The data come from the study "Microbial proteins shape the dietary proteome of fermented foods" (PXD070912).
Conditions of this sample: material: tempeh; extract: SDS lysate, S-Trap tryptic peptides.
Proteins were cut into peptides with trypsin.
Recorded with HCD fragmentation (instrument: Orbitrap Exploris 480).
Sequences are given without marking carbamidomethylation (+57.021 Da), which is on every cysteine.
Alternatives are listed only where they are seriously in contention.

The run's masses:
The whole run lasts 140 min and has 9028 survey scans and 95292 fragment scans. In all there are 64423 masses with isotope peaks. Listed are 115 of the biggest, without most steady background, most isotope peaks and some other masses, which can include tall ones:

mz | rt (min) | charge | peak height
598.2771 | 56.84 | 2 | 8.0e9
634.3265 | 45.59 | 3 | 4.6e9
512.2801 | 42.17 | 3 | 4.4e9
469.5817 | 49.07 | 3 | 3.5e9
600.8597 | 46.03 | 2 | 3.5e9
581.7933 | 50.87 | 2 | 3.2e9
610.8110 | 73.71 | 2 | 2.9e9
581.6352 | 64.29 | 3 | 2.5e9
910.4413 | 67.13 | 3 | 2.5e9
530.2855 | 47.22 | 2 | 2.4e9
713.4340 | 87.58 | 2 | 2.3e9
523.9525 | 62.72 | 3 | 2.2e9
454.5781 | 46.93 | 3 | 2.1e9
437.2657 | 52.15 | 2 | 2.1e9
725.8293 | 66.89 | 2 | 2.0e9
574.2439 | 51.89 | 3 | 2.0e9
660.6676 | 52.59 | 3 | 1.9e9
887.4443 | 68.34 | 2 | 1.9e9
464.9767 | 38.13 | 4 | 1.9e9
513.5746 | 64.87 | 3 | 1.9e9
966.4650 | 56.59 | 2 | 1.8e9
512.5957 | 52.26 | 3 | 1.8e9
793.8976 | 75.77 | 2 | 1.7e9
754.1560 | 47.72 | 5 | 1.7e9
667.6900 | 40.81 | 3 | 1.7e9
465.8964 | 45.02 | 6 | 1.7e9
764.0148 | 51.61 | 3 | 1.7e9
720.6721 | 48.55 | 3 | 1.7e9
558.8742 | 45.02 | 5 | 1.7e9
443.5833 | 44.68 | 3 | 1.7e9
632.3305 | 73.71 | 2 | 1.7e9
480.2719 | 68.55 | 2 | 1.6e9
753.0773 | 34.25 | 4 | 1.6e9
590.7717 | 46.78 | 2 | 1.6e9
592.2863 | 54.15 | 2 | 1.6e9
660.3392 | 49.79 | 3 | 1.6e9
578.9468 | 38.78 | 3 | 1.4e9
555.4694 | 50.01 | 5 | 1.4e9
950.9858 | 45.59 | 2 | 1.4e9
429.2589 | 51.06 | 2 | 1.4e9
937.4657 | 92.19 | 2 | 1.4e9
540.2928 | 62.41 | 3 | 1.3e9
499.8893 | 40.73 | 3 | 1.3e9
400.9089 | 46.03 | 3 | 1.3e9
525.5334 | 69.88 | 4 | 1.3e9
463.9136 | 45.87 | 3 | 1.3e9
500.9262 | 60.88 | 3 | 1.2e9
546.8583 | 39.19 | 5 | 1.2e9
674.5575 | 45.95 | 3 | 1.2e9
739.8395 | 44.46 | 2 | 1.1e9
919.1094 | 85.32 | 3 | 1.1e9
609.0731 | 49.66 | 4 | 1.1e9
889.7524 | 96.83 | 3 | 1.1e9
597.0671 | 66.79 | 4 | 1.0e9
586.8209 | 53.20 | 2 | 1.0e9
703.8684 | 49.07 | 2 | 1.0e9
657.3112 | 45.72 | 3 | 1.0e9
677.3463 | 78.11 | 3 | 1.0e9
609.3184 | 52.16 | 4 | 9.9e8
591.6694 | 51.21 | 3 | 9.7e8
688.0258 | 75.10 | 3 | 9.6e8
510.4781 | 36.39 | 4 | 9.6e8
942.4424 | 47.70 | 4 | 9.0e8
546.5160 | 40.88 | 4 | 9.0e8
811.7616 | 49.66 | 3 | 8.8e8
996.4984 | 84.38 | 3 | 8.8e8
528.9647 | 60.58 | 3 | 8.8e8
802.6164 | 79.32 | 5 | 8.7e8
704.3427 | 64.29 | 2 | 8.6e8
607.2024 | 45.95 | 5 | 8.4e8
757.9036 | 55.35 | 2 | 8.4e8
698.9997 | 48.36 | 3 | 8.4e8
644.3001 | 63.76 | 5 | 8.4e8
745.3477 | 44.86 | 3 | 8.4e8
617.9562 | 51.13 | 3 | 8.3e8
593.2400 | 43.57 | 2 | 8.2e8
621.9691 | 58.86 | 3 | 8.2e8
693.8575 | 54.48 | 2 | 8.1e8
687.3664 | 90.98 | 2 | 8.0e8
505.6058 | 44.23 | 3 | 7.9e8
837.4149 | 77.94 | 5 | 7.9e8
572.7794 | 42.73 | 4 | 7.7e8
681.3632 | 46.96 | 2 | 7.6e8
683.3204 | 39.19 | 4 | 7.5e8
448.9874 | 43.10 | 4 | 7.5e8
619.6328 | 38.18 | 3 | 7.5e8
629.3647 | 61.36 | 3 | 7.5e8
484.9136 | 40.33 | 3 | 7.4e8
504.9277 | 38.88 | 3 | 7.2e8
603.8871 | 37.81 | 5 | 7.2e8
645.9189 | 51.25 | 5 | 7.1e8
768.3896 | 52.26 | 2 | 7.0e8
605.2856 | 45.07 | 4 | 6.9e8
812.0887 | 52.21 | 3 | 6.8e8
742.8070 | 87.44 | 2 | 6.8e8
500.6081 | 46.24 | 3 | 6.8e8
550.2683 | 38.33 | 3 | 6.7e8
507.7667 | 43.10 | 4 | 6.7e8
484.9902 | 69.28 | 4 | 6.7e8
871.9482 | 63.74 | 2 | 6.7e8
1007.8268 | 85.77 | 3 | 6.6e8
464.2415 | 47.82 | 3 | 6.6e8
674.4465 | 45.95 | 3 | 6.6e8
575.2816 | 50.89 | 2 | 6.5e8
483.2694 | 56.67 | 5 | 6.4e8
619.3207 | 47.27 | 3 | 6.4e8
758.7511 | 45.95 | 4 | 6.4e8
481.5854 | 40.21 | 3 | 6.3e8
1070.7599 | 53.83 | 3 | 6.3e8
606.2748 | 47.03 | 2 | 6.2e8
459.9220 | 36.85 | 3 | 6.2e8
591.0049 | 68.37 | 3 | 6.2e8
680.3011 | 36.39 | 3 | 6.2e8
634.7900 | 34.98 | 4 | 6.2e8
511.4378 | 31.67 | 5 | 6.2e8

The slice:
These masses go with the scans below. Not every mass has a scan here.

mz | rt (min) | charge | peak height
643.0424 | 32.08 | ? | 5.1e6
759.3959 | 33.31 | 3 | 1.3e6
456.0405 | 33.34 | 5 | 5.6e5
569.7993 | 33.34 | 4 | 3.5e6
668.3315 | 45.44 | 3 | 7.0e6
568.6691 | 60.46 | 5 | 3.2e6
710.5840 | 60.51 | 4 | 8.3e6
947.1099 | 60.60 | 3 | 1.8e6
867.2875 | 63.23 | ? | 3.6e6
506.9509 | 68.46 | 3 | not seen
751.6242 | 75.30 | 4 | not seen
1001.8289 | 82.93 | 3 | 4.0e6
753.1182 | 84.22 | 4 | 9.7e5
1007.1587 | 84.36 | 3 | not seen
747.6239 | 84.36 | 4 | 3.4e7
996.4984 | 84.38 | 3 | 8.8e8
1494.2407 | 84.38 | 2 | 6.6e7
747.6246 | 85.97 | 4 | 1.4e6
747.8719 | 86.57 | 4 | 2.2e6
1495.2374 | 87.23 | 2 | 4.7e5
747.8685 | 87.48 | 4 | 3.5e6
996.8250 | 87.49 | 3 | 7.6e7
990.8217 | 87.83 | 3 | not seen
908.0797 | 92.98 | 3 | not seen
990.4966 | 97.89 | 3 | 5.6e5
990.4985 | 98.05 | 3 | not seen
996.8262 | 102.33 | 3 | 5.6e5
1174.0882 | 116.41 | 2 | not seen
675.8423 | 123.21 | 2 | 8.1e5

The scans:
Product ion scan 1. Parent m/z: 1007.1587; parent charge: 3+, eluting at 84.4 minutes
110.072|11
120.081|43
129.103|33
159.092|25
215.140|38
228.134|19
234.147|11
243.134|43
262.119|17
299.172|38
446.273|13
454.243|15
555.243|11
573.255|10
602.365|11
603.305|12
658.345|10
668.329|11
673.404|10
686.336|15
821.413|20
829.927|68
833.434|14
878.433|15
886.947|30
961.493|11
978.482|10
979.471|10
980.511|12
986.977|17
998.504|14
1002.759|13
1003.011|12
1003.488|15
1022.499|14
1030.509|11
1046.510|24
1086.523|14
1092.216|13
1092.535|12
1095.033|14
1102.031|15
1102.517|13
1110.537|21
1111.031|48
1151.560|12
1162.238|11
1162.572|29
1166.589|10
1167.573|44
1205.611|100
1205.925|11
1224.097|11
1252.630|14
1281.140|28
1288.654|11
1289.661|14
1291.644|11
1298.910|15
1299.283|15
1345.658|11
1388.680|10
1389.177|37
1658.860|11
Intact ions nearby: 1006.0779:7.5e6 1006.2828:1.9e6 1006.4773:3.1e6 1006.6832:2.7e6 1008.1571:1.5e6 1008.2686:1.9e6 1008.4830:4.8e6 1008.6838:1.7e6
Fragment assignments:
  446.273 y(4)
  602.365 y(6)
  673.404 y(7)
  833.434 y(8)
  961.493 y(9)
  1205.611 y(11)
  603.305 y(11)++
  1658.860 y(15)
  829.927 y(15)++
  886.947 y(16)++
  1046.510 y(18)++
  1111.031 y(19)++
  1167.573 y(20)++
  1252.630 y(22)++
  1281.140 y(23)++
  1345.658 y(24)++
  1389.177 y(25)++
  243.134 b(2)
  573.255 b(6)
  686.336 b(7)
  658.345 y(12)-H2O++
  821.413 y(15)-NH3++
  878.433 y(16)-NH3++
  986.977 y(17)-H2O++
  1102.031 y(19)-H2O++
  1102.517 y(19)-NH3++
  555.243 b(6)-H2O
  668.329 b(7)-H2O
  215.140 a(2)
  228.134 int GGL
  299.172 int AGVA
  454.243 int PNNK
  120.081 imm F
  159.092 imm W
Proposed peptides:
#1 IESEGGLIETW[Dioxidation]NPNNKPFQCAGVALSR, probability 0.85

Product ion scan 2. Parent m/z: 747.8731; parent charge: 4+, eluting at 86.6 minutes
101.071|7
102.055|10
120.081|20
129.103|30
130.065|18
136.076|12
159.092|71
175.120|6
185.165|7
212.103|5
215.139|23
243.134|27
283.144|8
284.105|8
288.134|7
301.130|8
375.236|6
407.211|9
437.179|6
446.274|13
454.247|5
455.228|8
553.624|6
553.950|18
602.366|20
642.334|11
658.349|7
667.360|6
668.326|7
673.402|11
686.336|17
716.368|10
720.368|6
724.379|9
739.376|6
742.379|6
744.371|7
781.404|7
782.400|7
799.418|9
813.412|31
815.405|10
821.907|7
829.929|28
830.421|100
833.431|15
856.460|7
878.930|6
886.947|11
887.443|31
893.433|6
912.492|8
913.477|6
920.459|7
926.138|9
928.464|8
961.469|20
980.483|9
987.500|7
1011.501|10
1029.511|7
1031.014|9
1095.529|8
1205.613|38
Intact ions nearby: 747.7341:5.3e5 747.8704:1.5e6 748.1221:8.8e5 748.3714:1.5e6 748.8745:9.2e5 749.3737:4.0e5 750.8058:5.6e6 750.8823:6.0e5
Fragment assignments:
  175.120 y(1)
  375.236 y(3)
  446.274 y(4)
  602.366 y(6)
  673.402 y(7)
  833.431 y(8)
  1205.613 y(11)
  667.360 y(12)++
  724.379 y(13)++
  781.404 y(14)++
  829.929 y(15)++
  553.624 y(15)+++
  887.443 y(16)++
  980.483 y(17)++
  1031.014 y(18)++
  1095.529 y(19)++
  243.134 b(2)
  686.336 b(7)
  799.418 b(8)
  928.464 b(9)
  1029.511 b(10)
  658.349 y(12)-H2O++
  878.930 y(16)-NH3++
  668.326 b(7)-H2O
  1011.501 b(10)-H2O
  215.139 a(2)
  212.103 int PN
  288.134 int TW
  101.071 imm Q
  102.055 imm E
  120.081 imm F
  159.092 imm W
Proposed peptides:
#1 IESEGGLIETWN[Deamidated]PNNKPFQCAGVALSR, probability 0.50
#2 IESEGGLIETWNPN[Deamidated]NKPFQCAGVALSR, probability 0.40
Same sequence; the site is what is uncertain.

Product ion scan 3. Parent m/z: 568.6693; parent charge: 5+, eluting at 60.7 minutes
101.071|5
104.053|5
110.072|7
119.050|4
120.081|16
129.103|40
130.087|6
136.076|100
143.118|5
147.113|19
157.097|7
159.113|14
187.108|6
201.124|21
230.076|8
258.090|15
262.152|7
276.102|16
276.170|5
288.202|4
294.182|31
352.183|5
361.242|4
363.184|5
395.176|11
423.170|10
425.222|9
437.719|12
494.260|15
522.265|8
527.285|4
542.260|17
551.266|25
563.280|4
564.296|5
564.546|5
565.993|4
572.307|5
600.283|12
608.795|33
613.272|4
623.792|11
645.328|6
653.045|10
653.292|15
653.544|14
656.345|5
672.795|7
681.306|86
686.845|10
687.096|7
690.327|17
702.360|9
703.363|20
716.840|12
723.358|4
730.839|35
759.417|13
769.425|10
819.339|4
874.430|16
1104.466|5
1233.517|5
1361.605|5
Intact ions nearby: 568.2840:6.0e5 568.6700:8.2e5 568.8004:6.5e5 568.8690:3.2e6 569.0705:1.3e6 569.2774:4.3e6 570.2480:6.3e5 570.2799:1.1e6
Fragment assignments:
  147.113 y(1)
  363.184 y(3)
  703.363 y(6)
  352.183 y(6)++
  874.430 y(8)
  437.719 y(8)++
  494.260 y(9)++
  608.795 y(11)++
  690.327 y(12)++
  542.260 b(8)++
  623.792 b(9)++
  1361.605 b(10)
  681.306 b(10)++
  730.839 b(11)++
  129.103 y(1)-H2O
  130.087 y(1)-NH3
  600.283 y(11)-NH3++
  672.795 b(10)-NH3++
  230.076 int ND
  136.076 imm Y
Proposed peptides:
#1 KEYDRIYDYDVYNDLGNPDKSEK, probability 0.90

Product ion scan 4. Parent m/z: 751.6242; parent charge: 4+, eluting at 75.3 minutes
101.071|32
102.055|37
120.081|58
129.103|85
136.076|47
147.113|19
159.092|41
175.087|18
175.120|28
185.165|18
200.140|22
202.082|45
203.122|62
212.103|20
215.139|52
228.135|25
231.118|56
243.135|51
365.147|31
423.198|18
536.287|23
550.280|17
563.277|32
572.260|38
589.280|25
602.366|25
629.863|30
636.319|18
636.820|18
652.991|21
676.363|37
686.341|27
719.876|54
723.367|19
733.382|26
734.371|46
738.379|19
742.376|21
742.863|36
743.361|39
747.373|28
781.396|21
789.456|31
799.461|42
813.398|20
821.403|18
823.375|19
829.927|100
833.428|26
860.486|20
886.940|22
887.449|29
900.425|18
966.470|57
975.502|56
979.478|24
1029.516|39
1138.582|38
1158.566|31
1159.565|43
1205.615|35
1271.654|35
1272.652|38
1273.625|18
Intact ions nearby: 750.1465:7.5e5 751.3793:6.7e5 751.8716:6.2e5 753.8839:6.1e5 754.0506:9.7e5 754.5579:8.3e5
Fragment assignments:
  175.120 y(1)
  602.366 y(6)
  833.428 y(8)
  1205.615 y(11)
  781.396 y(14)++
  829.927 y(15)++
  886.940 y(16)++
  1159.565 y(20)++
  243.135 b(2)
  686.341 b(7)
  1029.516 b(10)
  979.478 y(17)-NH3++
  215.139 a(2)
  747.373 prec-NH3++++
  228.135 int GGL
  101.071 imm Q
  102.055 imm E
  120.081 imm F
  159.092 imm W
  887.449 y(16)++ 13C
Proposed peptides:
#1 IESEGGLIETW[Oxidation]NPNNKPFQCAGVALSR, probability 0.40

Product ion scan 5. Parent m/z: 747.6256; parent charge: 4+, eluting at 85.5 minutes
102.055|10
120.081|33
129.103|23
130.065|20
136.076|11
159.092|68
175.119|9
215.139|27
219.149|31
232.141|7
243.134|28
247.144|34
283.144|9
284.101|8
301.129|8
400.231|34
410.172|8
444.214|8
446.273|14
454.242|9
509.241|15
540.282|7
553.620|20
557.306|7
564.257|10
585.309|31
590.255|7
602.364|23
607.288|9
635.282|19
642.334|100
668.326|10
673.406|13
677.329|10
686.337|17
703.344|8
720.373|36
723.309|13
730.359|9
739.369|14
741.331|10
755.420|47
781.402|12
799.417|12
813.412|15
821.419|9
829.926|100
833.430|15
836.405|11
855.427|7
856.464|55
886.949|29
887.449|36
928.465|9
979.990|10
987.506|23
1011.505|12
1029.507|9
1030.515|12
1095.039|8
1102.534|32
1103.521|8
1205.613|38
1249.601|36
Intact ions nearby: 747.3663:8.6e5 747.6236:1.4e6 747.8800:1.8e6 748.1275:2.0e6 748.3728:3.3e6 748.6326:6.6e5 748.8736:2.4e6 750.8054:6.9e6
Relative to scan 1, this peptide measures about 31.98 Da lighter. The peaks in common include that scan's b(7), y(4), y(6), y(7), y(8), y(11), y(15)++ and y(16)++. Shifted by that mass, divided by the ion's charge: scan 1's y(18)++ to 1030.515, y(19)++ to 1095.039.
Fragment assignments:
  175.119 y(1)
  446.273 y(4)
  602.364 y(6)
  673.406 y(7)
  833.430 y(8)
  1205.613 y(11)
  781.402 y(14)++
  829.926 y(15)++
  553.620 y(15)+++
  886.949 y(16)++
  979.990 y(17)++
  1030.515 y(18)++
  1095.039 y(19)++
  730.359 y(19)+++
  243.134 b(2)
  686.337 b(7)
  799.417 b(8)
  928.465 b(9)
  1029.507 b(10)
  821.419 y(15)-NH3++
  668.326 b(7)-H2O
  1011.505 b(10)-H2O
  215.139 a(2)
  301.129 int WN
  454.242 int PNNK
  102.055 imm E
  120.081 imm F
  159.092 imm W
  887.449 y(16)++ 13C
Proposed peptides:
#1 IESEGGLIETWNPNNKPFQCAGVALSR, probability 0.99

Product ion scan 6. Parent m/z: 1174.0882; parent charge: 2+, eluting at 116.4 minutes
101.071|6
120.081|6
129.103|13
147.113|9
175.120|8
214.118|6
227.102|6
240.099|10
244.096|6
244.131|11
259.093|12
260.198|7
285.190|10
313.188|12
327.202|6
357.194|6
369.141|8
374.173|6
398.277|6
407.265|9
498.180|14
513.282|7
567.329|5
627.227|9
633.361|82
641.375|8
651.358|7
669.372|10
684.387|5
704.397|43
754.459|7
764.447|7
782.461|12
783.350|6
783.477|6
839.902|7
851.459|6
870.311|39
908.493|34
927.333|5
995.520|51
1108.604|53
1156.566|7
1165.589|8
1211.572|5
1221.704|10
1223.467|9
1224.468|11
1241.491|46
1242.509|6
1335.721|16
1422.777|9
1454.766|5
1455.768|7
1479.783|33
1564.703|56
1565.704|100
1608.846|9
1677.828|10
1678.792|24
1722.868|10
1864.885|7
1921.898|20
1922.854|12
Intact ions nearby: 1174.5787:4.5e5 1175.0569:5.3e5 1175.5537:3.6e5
Fragment assignments:
  175.120 y(1)
  1565.704 y(13)
  783.350 y(13)++
  1678.792 y(14)
  839.902 y(14)++
  1864.885 y(15)
  1921.898 y(16)
  214.118 b(3)
  313.188 b(4)
  669.372 b(7)
  782.461 b(8)
  651.358 b(7)-H2O
  764.447 b(8)-H2O
  129.103 a(2)
  327.202 int GVIG
  357.194 int IGW
Proposed peptides:
#1 GVGVIGWLPEQ[Deamidated]METAEETLMR, probability 0.55
#2 GVGVIGWLPEQMETAEETLMR as its M+1 isotope, probability 0.10
Either deamidation, or the instrument picked a heavier isotope.

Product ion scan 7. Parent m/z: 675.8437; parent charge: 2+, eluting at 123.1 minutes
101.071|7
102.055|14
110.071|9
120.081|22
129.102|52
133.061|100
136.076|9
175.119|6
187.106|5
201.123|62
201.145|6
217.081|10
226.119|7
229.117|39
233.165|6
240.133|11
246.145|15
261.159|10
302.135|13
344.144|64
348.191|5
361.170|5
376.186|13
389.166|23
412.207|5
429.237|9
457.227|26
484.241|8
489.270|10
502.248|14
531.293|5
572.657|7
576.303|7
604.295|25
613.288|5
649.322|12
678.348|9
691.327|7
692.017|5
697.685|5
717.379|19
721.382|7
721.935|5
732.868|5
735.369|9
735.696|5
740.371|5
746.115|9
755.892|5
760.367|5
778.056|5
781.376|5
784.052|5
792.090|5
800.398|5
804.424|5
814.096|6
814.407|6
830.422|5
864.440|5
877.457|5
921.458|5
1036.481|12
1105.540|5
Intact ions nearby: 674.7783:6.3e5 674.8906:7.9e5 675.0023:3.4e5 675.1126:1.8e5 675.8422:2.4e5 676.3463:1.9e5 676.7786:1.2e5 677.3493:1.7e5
Fragment assignments:
  133.061 y(1)
  246.145 y(2)
  361.170 y(3)
  229.117 b(2)
  344.144 b(3)
  457.227 b(4)
  604.295 b(5)
  717.379 b(6)
  1105.540 b(10)
  201.123 a(2)
  576.303 a(5)
  187.106 int SV
  233.165 int IF-CO
  261.159 int IF
  302.135 int SVD
  348.191 int FLS
  376.186 int DIF
  389.166 int SSVD
  489.270 int LDIF
  120.081 imm F
Proposed peptides:
#1 DLDIFLSSVDIN, probability 0.99

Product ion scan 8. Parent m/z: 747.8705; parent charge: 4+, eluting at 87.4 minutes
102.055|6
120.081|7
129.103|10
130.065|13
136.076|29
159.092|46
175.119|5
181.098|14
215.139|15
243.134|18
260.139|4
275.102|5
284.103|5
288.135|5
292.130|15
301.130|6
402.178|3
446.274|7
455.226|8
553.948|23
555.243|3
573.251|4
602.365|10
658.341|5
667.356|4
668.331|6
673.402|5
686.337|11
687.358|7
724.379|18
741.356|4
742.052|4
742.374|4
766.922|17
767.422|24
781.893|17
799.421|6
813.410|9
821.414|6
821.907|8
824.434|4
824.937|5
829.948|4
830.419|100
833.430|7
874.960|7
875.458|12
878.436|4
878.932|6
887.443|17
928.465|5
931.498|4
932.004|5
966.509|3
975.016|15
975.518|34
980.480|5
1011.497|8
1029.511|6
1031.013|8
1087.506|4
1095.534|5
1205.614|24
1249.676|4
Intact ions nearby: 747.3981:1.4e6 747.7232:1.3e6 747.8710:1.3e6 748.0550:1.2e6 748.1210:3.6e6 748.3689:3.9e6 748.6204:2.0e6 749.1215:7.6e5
Against scan 5, this peptide measures about 0.98 Da heavier. Recurring here: scan 5's b(9), b(10), y(1), y(4), y(6), y(7), y(8) and y(11). Shifted by that mass, divided by the ion's charge: scan 5's y(14)++ to 781.893, y(15)++ to 830.419, y(15)+++ to 553.948, y(16)++ to 887.443, y(17)++ to 980.480.
Fragment assignments:
  175.119 y(1)
  446.274 y(4)
  602.365 y(6)
  673.402 y(7)
  833.430 y(8)
  1205.614 y(11)
  667.356 y(12)++
  724.379 y(13)++
  781.893 y(14)++
  830.419 y(15)++
  553.948 y(15)+++
  887.443 y(16)++
  980.480 y(17)++
  1031.013 y(18)++
  1095.534 y(19)++
  243.134 b(2)
  573.251 b(6)
  686.337 b(7)
  799.421 b(8)
  928.465 b(9)
  1029.511 b(10)
  821.414 y(15)-H2O++
  821.907 y(15)-NH3++
  878.436 y(16)-H2O++
  878.932 y(16)-NH3++
  555.243 b(6)-H2O
  668.331 b(7)-H2O
  1011.497 b(10)-H2O
  215.139 a(2)
  658.341 a(7)
  260.139 int TW-CO
  288.135 int TW
  301.130 int WN
  402.178 int TWN
  455.226 int PN[Deamidated]NK
  102.055 imm E
  120.081 imm F
  159.092 imm W
Proposed peptides:
#1 IESEGGLIETWNPN[Deamidated]NKPFQCAGVALSR, probability 0.90
#2 IESEGGLIETWNPNN[Deamidated]KPFQCAGVALSR, probability 0.10
Same sequence; the site is what is uncertain.

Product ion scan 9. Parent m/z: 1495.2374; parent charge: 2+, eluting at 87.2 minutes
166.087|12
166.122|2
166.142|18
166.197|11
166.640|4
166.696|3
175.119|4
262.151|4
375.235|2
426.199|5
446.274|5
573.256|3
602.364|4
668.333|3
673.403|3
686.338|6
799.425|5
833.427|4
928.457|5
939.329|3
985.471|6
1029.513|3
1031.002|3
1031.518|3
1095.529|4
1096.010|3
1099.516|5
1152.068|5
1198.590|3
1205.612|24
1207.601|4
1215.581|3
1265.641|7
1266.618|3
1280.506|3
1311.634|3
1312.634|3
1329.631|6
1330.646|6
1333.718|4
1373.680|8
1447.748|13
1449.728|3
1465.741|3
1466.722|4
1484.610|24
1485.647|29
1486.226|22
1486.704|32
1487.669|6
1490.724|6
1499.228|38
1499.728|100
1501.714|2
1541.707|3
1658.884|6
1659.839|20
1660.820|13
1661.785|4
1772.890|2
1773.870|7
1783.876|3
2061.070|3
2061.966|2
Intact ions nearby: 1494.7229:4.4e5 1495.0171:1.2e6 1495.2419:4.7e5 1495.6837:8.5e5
Fragment assignments:
  175.119 y(1)
  262.151 y(2)
  375.235 y(3)
  446.274 y(4)
  602.364 y(6)
  673.403 y(7)
  833.427 y(8)
  1205.612 y(11)
  1333.718 y(12)
  1447.748 y(13)
  1659.839 y(15)
  1773.870 y(16)
  1031.002 y(18)++
  1095.529 y(19)++
  1152.068 y(20)++
  1265.641 y(23)++
  1373.680 y(25)++
  573.256 b(6)
  686.338 b(7)
  799.425 b(8)
  928.457 b(9)
  1029.513 b(10)
  1215.581 b(11)
  1329.631 b(12)
  1541.707 b(14)
  1783.876 b(16)
  668.333 b(7)-H2O
  1311.634 b(12)-H2O
  1486.226 prec-NH3++
  1312.634 b(12)-H2O 13C
  1330.646 b(12) 13C
Proposed peptides:
#1 IESEGGLIETWNPN[Deamidated]NKPFQCAGVALSR as its M+1 isotope, probability 0.90

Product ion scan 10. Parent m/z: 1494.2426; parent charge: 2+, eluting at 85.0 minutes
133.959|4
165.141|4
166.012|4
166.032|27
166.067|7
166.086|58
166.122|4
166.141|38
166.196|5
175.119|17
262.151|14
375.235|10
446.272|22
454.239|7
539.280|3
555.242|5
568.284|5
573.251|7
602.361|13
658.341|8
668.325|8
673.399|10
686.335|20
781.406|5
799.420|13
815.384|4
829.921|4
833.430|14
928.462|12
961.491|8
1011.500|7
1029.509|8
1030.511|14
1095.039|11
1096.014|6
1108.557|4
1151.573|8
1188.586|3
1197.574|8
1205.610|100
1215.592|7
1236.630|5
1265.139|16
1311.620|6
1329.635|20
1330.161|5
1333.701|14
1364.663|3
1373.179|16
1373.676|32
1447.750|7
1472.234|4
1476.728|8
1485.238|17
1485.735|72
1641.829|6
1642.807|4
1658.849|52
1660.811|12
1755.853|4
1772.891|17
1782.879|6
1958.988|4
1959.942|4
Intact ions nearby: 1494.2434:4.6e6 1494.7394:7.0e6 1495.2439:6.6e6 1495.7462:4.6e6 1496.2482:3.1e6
The same neutral mass as scan 5, in a different charge state and at about the same time. Recurring here: scan 5's y(6), y(7), y(8), y(11), y(14)++, y(15)++, y(18)++ and y(19)++.
Fragment assignments:
  175.119 y(1)
  262.151 y(2)
  375.235 y(3)
  446.272 y(4)
  602.361 y(6)
  673.399 y(7)
  833.430 y(8)
  961.491 y(9)
  1108.557 y(10)
  1205.610 y(11)
  1333.701 y(12)
  1447.750 y(13)
  781.406 y(14)++
  1658.849 y(15)
  829.921 y(15)++
  1772.891 y(16)
  1030.511 y(18)++
  1095.039 y(19)++
  1151.573 y(20)++
  1236.630 y(22)++
  1265.139 y(23)++
  1373.179 y(25)++
  573.251 b(6)
  686.335 b(7)
  799.420 b(8)
  928.462 b(9)
  1029.509 b(10)
  1215.592 b(11)
  1329.635 b(12)
  1782.879 b(16)
  1188.586 y(11)-NH3
  1641.829 y(15)-NH3
  1755.853 y(16)-NH3
  1364.663 y(25)-NH3++
  555.242 b(6)-H2O
  668.325 b(7)-H2O
  1011.500 b(10)-H2O
  1197.574 b(11)-H2O
  1311.620 b(12)-H2O
  658.341 a(7)
  1485.238 prec-H2O++
  1485.735 prec-NH3++
  454.239 int PNNK
  1373.676 y(25)++ 13C
Proposed peptides:
#1 IESEGGLIETWNPNNKPFQCAGVALSR, probability 0.99

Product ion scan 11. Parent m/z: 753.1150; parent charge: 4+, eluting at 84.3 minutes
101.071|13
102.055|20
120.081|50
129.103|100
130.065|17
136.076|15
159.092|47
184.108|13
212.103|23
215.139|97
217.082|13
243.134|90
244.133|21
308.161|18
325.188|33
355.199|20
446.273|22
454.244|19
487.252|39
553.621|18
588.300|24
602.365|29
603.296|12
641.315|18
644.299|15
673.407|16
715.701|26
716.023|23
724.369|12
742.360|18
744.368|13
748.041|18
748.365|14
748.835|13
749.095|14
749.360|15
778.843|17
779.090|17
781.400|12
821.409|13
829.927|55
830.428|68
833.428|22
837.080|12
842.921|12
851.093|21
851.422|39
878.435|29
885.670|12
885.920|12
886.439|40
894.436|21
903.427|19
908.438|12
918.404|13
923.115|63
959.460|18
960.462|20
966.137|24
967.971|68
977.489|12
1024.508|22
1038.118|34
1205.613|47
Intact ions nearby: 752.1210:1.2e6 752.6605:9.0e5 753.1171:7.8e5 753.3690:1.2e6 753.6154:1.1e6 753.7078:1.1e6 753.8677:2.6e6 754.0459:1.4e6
Fragment assignments:
  446.273 y(4)
  602.365 y(6)
  673.407 y(7)
  833.428 y(8)
  1205.613 y(11)
  724.369 y(13)++
  781.400 y(14)++
  829.927 y(15)++
  553.621 y(15)+++
  851.093 y(23)+++
  923.115 y(25)+++
  966.137 y(26)+++
  243.134 b(2)
  821.409 y(15)-NH3++
  878.435 y(16)-NH3++
  215.139 a(2)
  454.244 int PNNK
  101.071 imm Q
  102.055 imm E
  120.081 imm F
  159.092 imm W
  830.428 y(15)++ 13C
  851.422 y(23)+++ 13C
Proposed peptides:
#1 IESEGGLIETWNPNNKPFQCAGVALSR with a sodium ion in place of a proton (+21.982 Da) (unlocalised), probability 0.40

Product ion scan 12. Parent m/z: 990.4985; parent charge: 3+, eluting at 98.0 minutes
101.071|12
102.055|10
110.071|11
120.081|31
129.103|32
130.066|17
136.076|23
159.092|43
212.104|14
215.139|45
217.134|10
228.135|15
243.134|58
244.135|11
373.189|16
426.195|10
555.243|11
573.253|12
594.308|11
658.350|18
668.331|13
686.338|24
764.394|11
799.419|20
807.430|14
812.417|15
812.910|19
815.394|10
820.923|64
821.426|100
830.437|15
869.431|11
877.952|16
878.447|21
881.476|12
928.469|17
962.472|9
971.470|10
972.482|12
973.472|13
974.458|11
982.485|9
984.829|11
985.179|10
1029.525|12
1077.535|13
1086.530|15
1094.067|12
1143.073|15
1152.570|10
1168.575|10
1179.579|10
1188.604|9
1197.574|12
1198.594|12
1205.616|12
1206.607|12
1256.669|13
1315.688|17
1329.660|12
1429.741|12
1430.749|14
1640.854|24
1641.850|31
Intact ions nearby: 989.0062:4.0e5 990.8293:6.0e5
Fragment assignments:
  594.308 y(11)++
  1315.688 y(12)
  658.350 y(12)++
  1429.741 y(13)
  1640.854 y(15)
  820.923 y(15)++
  877.952 y(16)++
  243.134 b(2)
  573.253 b(6)
  686.338 b(7)
  799.419 b(8)
  928.469 b(9)
  1029.525 b(10)
  812.417 y(15)-NH3++
  869.431 y(16)-NH3++
  962.472 y(17)-NH3++
  555.243 b(6)-H2O
  668.331 b(7)-H2O
  1197.574 b(11)-H2O
  215.139 a(2)
  984.829 prec-NH3+++
  212.104 int NP
  228.135 int GGL
  373.189 int PFQ
  101.071 imm Q
  102.055 imm E
  120.081 imm F
  159.092 imm W
  821.426 y(15)++ 13C
  878.447 y(16)++ 13C
  1430.749 y(13) 13C
  1641.850 y(15) 13C
Proposed peptides:
#1 IESEGGLIETWNPNNKPFQCAGVALS[Dehydrated]R, probability 0.30

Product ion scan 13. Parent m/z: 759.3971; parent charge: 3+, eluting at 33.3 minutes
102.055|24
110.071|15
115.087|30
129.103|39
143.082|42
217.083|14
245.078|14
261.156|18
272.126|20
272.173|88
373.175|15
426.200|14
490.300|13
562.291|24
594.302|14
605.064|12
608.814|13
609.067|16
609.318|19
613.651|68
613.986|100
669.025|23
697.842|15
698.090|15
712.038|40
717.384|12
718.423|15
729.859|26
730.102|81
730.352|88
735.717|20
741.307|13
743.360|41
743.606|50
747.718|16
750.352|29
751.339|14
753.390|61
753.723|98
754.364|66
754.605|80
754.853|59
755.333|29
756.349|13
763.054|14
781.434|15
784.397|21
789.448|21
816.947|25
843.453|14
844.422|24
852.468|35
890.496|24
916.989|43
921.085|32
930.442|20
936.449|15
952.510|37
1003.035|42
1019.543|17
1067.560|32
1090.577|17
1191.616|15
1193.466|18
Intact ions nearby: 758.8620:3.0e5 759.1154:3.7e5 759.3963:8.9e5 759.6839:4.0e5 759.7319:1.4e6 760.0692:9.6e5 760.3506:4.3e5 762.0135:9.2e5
Fragment assignments:
  261.156 y(2)
  490.300 y(4)
  718.423 y(6)
  789.448 y(7)
  890.496 y(8)
  1019.543 y(9)
  1090.577 y(10)
  1191.616 y(11)
  717.384 y(13)++
  781.434 y(14)++
  816.947 y(15)++
  852.468 y(16)++
  916.989 y(17)++
  952.510 y(18)++
  1003.035 y(19)++
  669.025 y(19)+++
  1067.560 y(20)++
  712.038 y(20)+++
  735.717 y(21)+++
  143.082 b(2)
  272.126 b(3)
  373.175 b(4)
  844.422 b(17)++
  129.103 y(1)-H2O
  843.453 y(16)-H2O++
  426.200 b(5)-H2O
  115.087 a(2)
  753.390 prec-H2O+++
  753.723 prec-NH3+++
  102.055 imm E
Proposed peptides:
#1 AAETAEAAKNKTAETAEVTKNK, probability 0.99

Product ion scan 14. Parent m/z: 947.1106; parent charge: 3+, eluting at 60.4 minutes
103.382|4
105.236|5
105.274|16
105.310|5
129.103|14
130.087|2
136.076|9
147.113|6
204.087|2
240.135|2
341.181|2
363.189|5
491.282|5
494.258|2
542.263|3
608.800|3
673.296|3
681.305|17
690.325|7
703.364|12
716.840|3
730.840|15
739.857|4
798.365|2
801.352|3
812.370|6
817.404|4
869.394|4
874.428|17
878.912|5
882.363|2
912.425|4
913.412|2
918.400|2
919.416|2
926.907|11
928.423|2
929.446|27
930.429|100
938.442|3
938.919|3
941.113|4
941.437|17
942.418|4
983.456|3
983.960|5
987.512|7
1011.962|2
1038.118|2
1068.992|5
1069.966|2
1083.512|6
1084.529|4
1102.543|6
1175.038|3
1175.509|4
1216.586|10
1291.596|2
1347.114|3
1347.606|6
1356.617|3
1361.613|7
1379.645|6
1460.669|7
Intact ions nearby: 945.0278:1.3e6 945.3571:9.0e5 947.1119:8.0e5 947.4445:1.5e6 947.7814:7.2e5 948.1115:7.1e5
Same neutral mass as scan 3, in a different charge state and at about the same time. The peaks in common include that scan's b(11)++, y(1), y(3), y(6), y(8), y(9)++, y(11)++ and y(12)++.
Fragment assignments:
  147.113 y(1)
  363.189 y(3)
  491.282 y(4)
  703.364 y(6)
  817.404 y(7)
  874.428 y(8)
  987.512 y(9)
  494.258 y(9)++
  1102.543 y(10)
  1216.586 y(11)
  608.800 y(11)++
  1379.645 y(12)
  690.325 y(12)++
  739.857 y(13)++
  878.912 y(15)++
  1291.596 y(21)++
  1083.512 b(8)
  542.263 b(8)++
  1361.613 b(10)
  681.305 b(10)++
  1460.669 b(11)
  730.840 b(11)++
  812.370 b(12)++
  869.394 b(13)++
  926.907 b(14)++
  983.456 b(15)++
  1011.962 b(16)++
  1068.992 b(17)++
  1175.038 b(19)++
  1347.114 b(22)++
  129.103 y(1)-H2O
  130.087 y(1)-NH3
  1084.529 y(10)-H2O
  1347.606 y(22)-NH3++
  240.135 b(2)-H2O
  918.400 b(14)-NH3++
  941.113 prec-H2O+++
  941.437 prec-NH3+++
  341.181 int PDK
  136.076 imm Y
  983.960 b(15)++ 13C
Proposed peptides:
#1 KEYDRIYDYDVYNDLGNPDKSEK, probability 0.99

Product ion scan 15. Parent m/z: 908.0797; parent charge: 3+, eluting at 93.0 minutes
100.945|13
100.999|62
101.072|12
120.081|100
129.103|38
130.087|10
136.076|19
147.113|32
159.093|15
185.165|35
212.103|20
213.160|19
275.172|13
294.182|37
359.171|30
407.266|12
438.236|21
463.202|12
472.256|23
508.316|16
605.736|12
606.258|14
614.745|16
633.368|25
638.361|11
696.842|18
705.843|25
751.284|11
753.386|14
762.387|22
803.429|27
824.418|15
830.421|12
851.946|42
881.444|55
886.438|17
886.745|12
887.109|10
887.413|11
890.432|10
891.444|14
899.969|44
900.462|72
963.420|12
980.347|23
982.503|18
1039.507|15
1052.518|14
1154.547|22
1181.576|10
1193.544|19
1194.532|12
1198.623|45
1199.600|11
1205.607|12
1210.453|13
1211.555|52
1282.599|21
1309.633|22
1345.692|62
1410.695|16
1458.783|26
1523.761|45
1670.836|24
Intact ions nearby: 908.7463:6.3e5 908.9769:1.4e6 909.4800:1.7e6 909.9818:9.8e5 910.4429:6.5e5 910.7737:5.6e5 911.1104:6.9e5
Fragment assignments:
  147.113 y(1)
  275.172 y(3)
  438.236 y(4)
  638.361 y(6)
  824.418 y(8)
  881.444 y(9)
  1039.507 y(11)
  1154.547 y(12)
  1211.555 y(13)
  1282.599 y(14)
  213.160 b(2)
  129.103 y(1)-H2O
  130.087 y(1)-NH3
  1193.544 y(13)-H2O
  1194.532 y(13)-NH3
  185.165 a(2)
  463.202 int PSFM
  101.072 imm Q
  120.081 imm F
  136.076 imm Y
Proposed peptides:
#1 VIPSFMCQGGDFTAGN[Deamidated]GTGGESIYGAK, probability 0.90

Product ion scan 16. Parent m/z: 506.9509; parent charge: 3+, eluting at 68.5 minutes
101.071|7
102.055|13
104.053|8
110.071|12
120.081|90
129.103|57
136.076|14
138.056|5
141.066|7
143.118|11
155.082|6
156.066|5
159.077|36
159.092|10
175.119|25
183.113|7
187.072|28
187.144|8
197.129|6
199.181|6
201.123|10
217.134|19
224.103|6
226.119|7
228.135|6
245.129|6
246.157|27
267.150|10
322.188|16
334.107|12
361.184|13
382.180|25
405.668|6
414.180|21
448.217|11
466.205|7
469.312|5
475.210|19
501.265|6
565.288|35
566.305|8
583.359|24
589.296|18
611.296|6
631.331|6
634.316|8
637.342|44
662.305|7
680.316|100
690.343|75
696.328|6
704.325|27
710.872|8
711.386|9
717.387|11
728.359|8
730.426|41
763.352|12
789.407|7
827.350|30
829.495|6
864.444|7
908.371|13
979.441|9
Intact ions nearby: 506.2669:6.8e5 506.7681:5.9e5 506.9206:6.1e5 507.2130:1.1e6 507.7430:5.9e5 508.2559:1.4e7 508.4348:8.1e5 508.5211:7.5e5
Fragment assignments:
  175.119 y(1)
  246.157 y(2)
  361.184 y(3)
  589.296 y(5)
  690.343 y(6)
  789.407 y(7)
  469.312 b(5)
  583.359 b(6)
  730.426 b(7)
  829.495 b(8)
  637.342 b(12)++
  228.135 int GVA
  120.081 imm F
Proposed peptides:
#1 KGVAINFVTLDDAR, probability 0.99

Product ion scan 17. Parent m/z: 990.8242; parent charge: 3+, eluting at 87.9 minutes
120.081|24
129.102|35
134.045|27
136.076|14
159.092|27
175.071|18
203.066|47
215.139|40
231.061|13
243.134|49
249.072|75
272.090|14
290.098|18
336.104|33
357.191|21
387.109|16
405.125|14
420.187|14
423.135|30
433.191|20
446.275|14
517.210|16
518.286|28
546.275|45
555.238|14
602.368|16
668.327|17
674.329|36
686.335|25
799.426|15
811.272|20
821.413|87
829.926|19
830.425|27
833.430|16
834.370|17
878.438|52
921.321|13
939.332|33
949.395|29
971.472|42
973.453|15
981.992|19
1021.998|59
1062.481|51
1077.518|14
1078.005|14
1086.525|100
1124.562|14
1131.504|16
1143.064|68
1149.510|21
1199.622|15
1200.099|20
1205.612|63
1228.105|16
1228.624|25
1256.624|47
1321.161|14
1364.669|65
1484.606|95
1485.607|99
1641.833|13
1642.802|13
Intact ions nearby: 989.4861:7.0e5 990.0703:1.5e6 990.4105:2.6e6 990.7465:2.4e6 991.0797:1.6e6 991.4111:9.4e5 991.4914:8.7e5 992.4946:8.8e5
Fragment assignments:
  446.275 y(4)
  602.368 y(6)
  833.430 y(8)
  1205.612 y(11)
  1641.833 y(15)
  821.413 y(15)++
  878.438 y(16)++
  971.472 y(17)++
  1021.998 y(18)++
  1086.525 y(19)++
  1143.064 y(20)++
  1199.622 y(21)++
  1228.105 y(22)++
  1256.624 y(23)++
  1321.161 y(24)++
  1364.669 y(25)++
  243.134 b(2)
  686.335 b(7)
  799.426 b(8)
  1149.510 b(20)++
  546.275 y(10)-NH3++
  1077.518 y(19)-H2O++
  1078.005 y(19)-NH3++
  555.238 b(6)-H2O
  668.327 b(7)-H2O
  215.139 a(2)
  120.081 imm F
  159.092 imm W
Proposed peptides:
#1 IESEGGLIETWNPN[Ammonia-loss]NKPFQCAGVALSR, probability 0.35
#2 IESEGGLIETWNPNN[Ammonia-loss]KPFQCAGVALSR, probability 0.35
Same sequence; the site is what is uncertain.

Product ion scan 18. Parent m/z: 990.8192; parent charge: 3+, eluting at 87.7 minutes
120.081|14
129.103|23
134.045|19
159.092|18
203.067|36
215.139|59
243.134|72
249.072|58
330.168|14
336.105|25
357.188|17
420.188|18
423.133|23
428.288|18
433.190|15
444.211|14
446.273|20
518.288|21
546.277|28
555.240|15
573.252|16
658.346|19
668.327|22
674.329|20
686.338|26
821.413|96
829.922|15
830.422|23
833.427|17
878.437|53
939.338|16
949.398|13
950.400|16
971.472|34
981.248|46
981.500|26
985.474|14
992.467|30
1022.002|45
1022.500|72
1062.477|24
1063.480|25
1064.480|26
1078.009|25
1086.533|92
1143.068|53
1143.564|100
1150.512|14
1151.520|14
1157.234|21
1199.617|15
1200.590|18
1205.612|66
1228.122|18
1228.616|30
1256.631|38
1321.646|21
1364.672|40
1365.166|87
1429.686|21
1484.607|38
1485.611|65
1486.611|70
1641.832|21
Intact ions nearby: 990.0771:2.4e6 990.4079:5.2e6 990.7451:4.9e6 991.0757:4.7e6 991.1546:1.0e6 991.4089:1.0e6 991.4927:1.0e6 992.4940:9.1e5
Fragment assignments:
  446.273 y(4)
  833.427 y(8)
  1205.612 y(11)
  1641.832 y(15)
  821.413 y(15)++
  878.437 y(16)++
  971.472 y(17)++
  1022.002 y(18)++
  1086.533 y(19)++
  1143.068 y(20)++
  1199.617 y(21)++
  1228.122 y(22)++
  1256.631 y(23)++
  1364.672 y(25)++
  243.134 b(2)
  330.168 b(3)
  573.252 b(6)
  686.338 b(7)
  546.277 y(10)-NH3++
  658.346 y(12)-H2O++
  1078.009 y(19)-NH3++
  555.240 b(6)-H2O
  668.327 b(7)-H2O
  215.139 a(2)
  120.081 imm F
  159.092 imm W
  1022.500 y(18)++ 13C
  1143.564 y(20)++ 13C
  1228.616 y(22)++ 13C
  1365.166 y(25)++ 13C
Proposed peptides:
#1 IESEGGLIETWNPN[Ammonia-loss]NKPFQCAGVALSR, probability 0.35
#2 IESEGGLIETWNPNN[Ammonia-loss]KPFQCAGVALSR, probability 0.35
Same sequence; the site is what is uncertain.

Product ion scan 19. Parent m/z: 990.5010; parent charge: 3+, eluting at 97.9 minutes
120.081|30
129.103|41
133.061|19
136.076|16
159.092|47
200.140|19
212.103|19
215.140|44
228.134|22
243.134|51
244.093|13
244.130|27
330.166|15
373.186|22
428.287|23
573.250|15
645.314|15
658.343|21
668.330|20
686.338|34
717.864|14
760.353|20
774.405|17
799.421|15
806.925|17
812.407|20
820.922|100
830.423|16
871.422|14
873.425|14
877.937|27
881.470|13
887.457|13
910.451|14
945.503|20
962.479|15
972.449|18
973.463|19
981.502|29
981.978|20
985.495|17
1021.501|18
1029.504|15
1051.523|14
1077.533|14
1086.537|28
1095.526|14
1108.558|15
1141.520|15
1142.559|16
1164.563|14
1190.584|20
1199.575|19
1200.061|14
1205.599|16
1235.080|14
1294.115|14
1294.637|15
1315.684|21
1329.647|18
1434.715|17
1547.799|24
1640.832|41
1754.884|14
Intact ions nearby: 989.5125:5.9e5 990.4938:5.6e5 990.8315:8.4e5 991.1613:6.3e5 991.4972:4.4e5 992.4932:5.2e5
Fragment assignments: nothing assigned
Proposed peptides: no confident match

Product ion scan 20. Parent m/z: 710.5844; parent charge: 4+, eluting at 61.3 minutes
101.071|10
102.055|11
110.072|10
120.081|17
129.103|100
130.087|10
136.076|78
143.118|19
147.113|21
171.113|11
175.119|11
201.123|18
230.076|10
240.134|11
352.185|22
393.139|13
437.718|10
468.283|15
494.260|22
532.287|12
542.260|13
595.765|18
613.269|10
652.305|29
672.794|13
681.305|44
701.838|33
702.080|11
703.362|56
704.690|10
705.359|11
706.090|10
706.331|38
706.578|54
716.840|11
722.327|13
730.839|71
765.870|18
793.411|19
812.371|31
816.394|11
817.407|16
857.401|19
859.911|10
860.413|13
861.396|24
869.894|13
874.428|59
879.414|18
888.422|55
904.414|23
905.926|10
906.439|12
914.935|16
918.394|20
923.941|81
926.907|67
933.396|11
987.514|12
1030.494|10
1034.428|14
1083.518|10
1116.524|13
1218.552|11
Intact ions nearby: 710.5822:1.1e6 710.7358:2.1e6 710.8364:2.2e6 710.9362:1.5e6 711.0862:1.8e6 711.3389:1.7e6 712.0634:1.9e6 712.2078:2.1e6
Same neutral mass as scan 14, at another charge. Recurring here: that scan's b(12)++, b(14)++, y(1), y(6), y(7), y(8), y(9) and y(9)++.
Fragment assignments:
  147.113 y(1)
  703.362 y(6)
  352.185 y(6)++
  817.407 y(7)
  874.428 y(8)
  437.718 y(8)++
  987.514 y(9)
  494.260 y(9)++
  861.396 y(21)+++
  904.414 y(22)+++
  1083.518 b(8)
  542.260 b(8)++
  681.305 b(10)++
  730.839 b(11)++
  812.371 b(12)++
  926.907 b(14)++
  129.103 y(1)-H2O
  130.087 y(1)-NH3
  857.401 y(8)-NH3
  869.894 y(15)-H2O++
  240.134 b(2)-H2O
  672.794 b(10)-NH3++
  722.327 b(11)-NH3++
  918.394 b(14)-NH3++
  706.331 prec-NH3++++
  143.118 int LG-CO
  171.113 int LG
  230.076 int ND
  393.139 int YND
  102.055 imm E
  136.076 imm Y
  706.578 prec-NH3++++ 13C
Proposed peptides:
#1 KEYDRIYDYDVYNDLGNPDKSEK, probability 0.99

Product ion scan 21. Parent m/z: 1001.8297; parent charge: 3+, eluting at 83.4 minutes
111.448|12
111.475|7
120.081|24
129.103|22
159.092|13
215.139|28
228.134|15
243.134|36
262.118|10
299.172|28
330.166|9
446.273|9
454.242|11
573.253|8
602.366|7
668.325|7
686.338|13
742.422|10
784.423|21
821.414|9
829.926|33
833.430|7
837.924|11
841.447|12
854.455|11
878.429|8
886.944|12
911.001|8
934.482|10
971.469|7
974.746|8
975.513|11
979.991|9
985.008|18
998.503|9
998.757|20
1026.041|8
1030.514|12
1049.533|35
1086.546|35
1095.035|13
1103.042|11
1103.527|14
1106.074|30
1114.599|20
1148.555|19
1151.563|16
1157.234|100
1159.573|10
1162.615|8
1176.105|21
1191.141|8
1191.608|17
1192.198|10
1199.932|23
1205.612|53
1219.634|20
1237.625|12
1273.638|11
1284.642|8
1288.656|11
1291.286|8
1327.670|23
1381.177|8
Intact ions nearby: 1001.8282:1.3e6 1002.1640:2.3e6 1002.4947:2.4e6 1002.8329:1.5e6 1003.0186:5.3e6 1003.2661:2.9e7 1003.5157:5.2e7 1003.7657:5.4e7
Fragment assignments: nothing assigned
Proposed peptides: no peptide assigned

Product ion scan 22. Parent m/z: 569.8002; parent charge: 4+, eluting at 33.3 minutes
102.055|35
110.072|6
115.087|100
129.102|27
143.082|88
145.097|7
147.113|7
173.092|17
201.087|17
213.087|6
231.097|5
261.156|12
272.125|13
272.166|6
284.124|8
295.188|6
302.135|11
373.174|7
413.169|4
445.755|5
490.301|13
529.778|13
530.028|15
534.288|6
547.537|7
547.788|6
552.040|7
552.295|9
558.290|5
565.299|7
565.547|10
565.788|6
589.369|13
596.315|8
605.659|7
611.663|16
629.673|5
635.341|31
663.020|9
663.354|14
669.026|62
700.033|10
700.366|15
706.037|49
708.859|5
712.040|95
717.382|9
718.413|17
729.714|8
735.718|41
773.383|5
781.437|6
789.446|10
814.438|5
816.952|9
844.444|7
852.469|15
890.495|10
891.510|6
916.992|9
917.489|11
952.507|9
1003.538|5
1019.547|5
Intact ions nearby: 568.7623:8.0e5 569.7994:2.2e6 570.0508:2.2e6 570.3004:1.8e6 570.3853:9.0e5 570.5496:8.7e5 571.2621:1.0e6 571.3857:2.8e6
The same neutral mass as scan 13, in a different charge state and at about the same time. The peaks in common include that scan's y(14)++, y(15)++, y(16)++, y(17)++, y(18)++, y(19)+++, y(20)+++ and y(21)+++.
Fragment assignments:
  147.113 y(1)
  261.156 y(2)
  490.301 y(4)
  589.369 y(5)
  295.188 y(5)++
  718.413 y(6)
  789.446 y(7)
  890.495 y(8)
  445.755 y(8)++
  1019.547 y(9)
  596.315 y(11)++
  717.382 y(13)++
  781.437 y(14)++
  816.952 y(15)++
  852.469 y(16)++
  916.992 y(17)++
  611.663 y(17)+++
  952.507 y(18)++
  635.341 y(18)+++
  669.026 y(19)+++
  712.040 y(20)+++
  735.718 y(21)+++
  552.040 y(21)++++
  143.082 b(2)
  272.125 b(3)
  373.174 b(4)
  129.102 y(1)-H2O
  115.087 a(2)
  565.299 prec-H2O++++
  565.547 prec-NH3++++
  145.097 int TA-CO
  173.092 int TA
  201.087 int AE
  213.087 int ET-H2O
  231.097 int ET
  284.124 int AET-H2O
  302.135 int AET
  102.055 imm E
  552.295 y(21)++++ 13C
  917.489 y(17)++ 13C
Proposed peptides:
#1 AAETAEAAKNKTAETAEVTKNK, probability 0.99

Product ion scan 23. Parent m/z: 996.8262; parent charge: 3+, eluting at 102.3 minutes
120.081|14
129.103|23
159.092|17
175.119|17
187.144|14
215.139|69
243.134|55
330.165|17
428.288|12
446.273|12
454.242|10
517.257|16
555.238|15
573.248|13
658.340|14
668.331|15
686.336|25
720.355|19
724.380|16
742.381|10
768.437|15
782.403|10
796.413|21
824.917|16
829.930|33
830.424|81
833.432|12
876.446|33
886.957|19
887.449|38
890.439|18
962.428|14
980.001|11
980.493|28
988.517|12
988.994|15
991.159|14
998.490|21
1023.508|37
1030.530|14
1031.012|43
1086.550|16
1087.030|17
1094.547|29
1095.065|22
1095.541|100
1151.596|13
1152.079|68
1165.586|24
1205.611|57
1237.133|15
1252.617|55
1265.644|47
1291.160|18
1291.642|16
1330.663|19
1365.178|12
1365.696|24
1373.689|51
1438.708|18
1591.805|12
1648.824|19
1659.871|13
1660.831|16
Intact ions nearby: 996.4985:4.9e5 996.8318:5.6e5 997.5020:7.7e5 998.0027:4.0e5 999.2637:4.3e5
Same neutral mass as scan 8, in a different charge state, but 15 min later. The peaks in common include scan 8's y(8), y(11), y(13)++, y(15)++, y(16)++, y(17)++, y(18)++ and y(19)++.
Fragment assignments:
  175.119 y(1)
  446.273 y(4)
  833.432 y(8)
  1205.611 y(11)
  724.380 y(13)++
  1659.871 y(15)
  830.424 y(15)++
  887.449 y(16)++
  980.493 y(17)++
  1031.012 y(18)++
  1095.541 y(19)++
  1152.079 y(20)++
  1237.133 y(22)++
  1265.644 y(23)++
  1373.689 y(25)++
  243.134 b(2)
  330.165 b(3)
  573.248 b(6)
  686.336 b(7)
  658.340 y(12)-H2O++
  1087.030 y(19)-NH3++
  1365.178 y(25)-NH3++
  555.238 b(6)-H2O
  668.331 b(7)-H2O
  215.139 a(2)
  991.159 prec-NH3+++
  120.081 imm F
  159.092 imm W
Proposed peptides:
#1 IESEGGLIETWNPN[Deamidated]NKPFQCAGVALSR, probability 0.65
#2 IESEGGLIETWN[Deamidated]PNNKPFQCAGVALSR, probability 0.20
#3 IESEGGLIETWNPNN[Deamidated]KPFQCAGVALSR, probability 0.10
Same sequence; the site is what is uncertain.

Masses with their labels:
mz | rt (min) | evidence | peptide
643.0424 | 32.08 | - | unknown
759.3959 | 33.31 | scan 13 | AAETAEAAKNKTAETAEVTKNK
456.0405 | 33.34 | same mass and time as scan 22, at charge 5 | AAETAEAAKNKTAETAEVTKNK
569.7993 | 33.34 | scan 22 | AAETAEAAKNKTAETAEVTKNK
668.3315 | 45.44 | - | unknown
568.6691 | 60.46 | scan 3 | KEYDRIYDYDVYNDLGNPDKSEK
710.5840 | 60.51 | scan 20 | KEYDRIYDYDVYNDLGNPDKSEK
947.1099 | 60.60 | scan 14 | KEYDRIYDYDVYNDLGNPDKSEK
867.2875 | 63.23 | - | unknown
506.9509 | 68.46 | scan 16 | KGVAINFVTLDDAR
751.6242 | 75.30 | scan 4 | IESEGGLIETW[Oxidation]NPNNKPFQCAGVALSR (only a guess)
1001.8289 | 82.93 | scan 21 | unknown
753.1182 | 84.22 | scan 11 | IESEGGLIETWNPNNKPFQCAGVALSR, carrying a sodium ion in place of a proton (+21.982 Da) at an undetermined site (only a guess)
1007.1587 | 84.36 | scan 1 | IESEGGLIETW[Dioxidation]NPNNKPFQCAGVALSR
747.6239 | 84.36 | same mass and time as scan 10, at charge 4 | IESEGGLIETWNPNNKPFQCAGVALSR
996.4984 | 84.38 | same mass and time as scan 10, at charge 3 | IESEGGLIETWNPNNKPFQCAGVALSR
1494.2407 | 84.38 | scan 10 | IESEGGLIETWNPNNKPFQCAGVALSR
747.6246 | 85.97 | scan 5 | IESEGGLIETWNPNNKPFQCAGVALSR
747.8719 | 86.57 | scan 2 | IESEGGLIETWN[Deamidated]PNNKPFQCAGVALSR (site uncertain)
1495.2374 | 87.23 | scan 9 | IESEGGLIETWNPN[Deamidated]NKPFQCAGVALSR as its M+1 isotope
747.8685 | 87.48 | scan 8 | IESEGGLIETWNPN[Deamidated]NKPFQCAGVALSR (site uncertain)
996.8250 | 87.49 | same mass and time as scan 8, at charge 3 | IESEGGLIETWNPN[Deamidated]NKPFQCAGVALSR (site uncertain)
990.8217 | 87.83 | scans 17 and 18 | IESEGGLIETWNPN[Ammonia-loss]NKPFQCAGVALSR (only a guess)
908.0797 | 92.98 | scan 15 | VIPSFMCQGGDFTAGN[Deamidated]GTGGESIYGAK
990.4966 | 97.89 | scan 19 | unknown
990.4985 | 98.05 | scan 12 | IESEGGLIETWNPNNKPFQCAGVALS[Dehydrated]R (only a guess)
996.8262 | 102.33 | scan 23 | IESEGGLIETWNPN[Deamidated]NKPFQCAGVALSR (site uncertain)
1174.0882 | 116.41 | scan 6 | GVGVIGWLPEQ[Deamidated]METAEETLMR (uncertain)
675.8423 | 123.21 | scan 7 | DLDIFLSSVDIN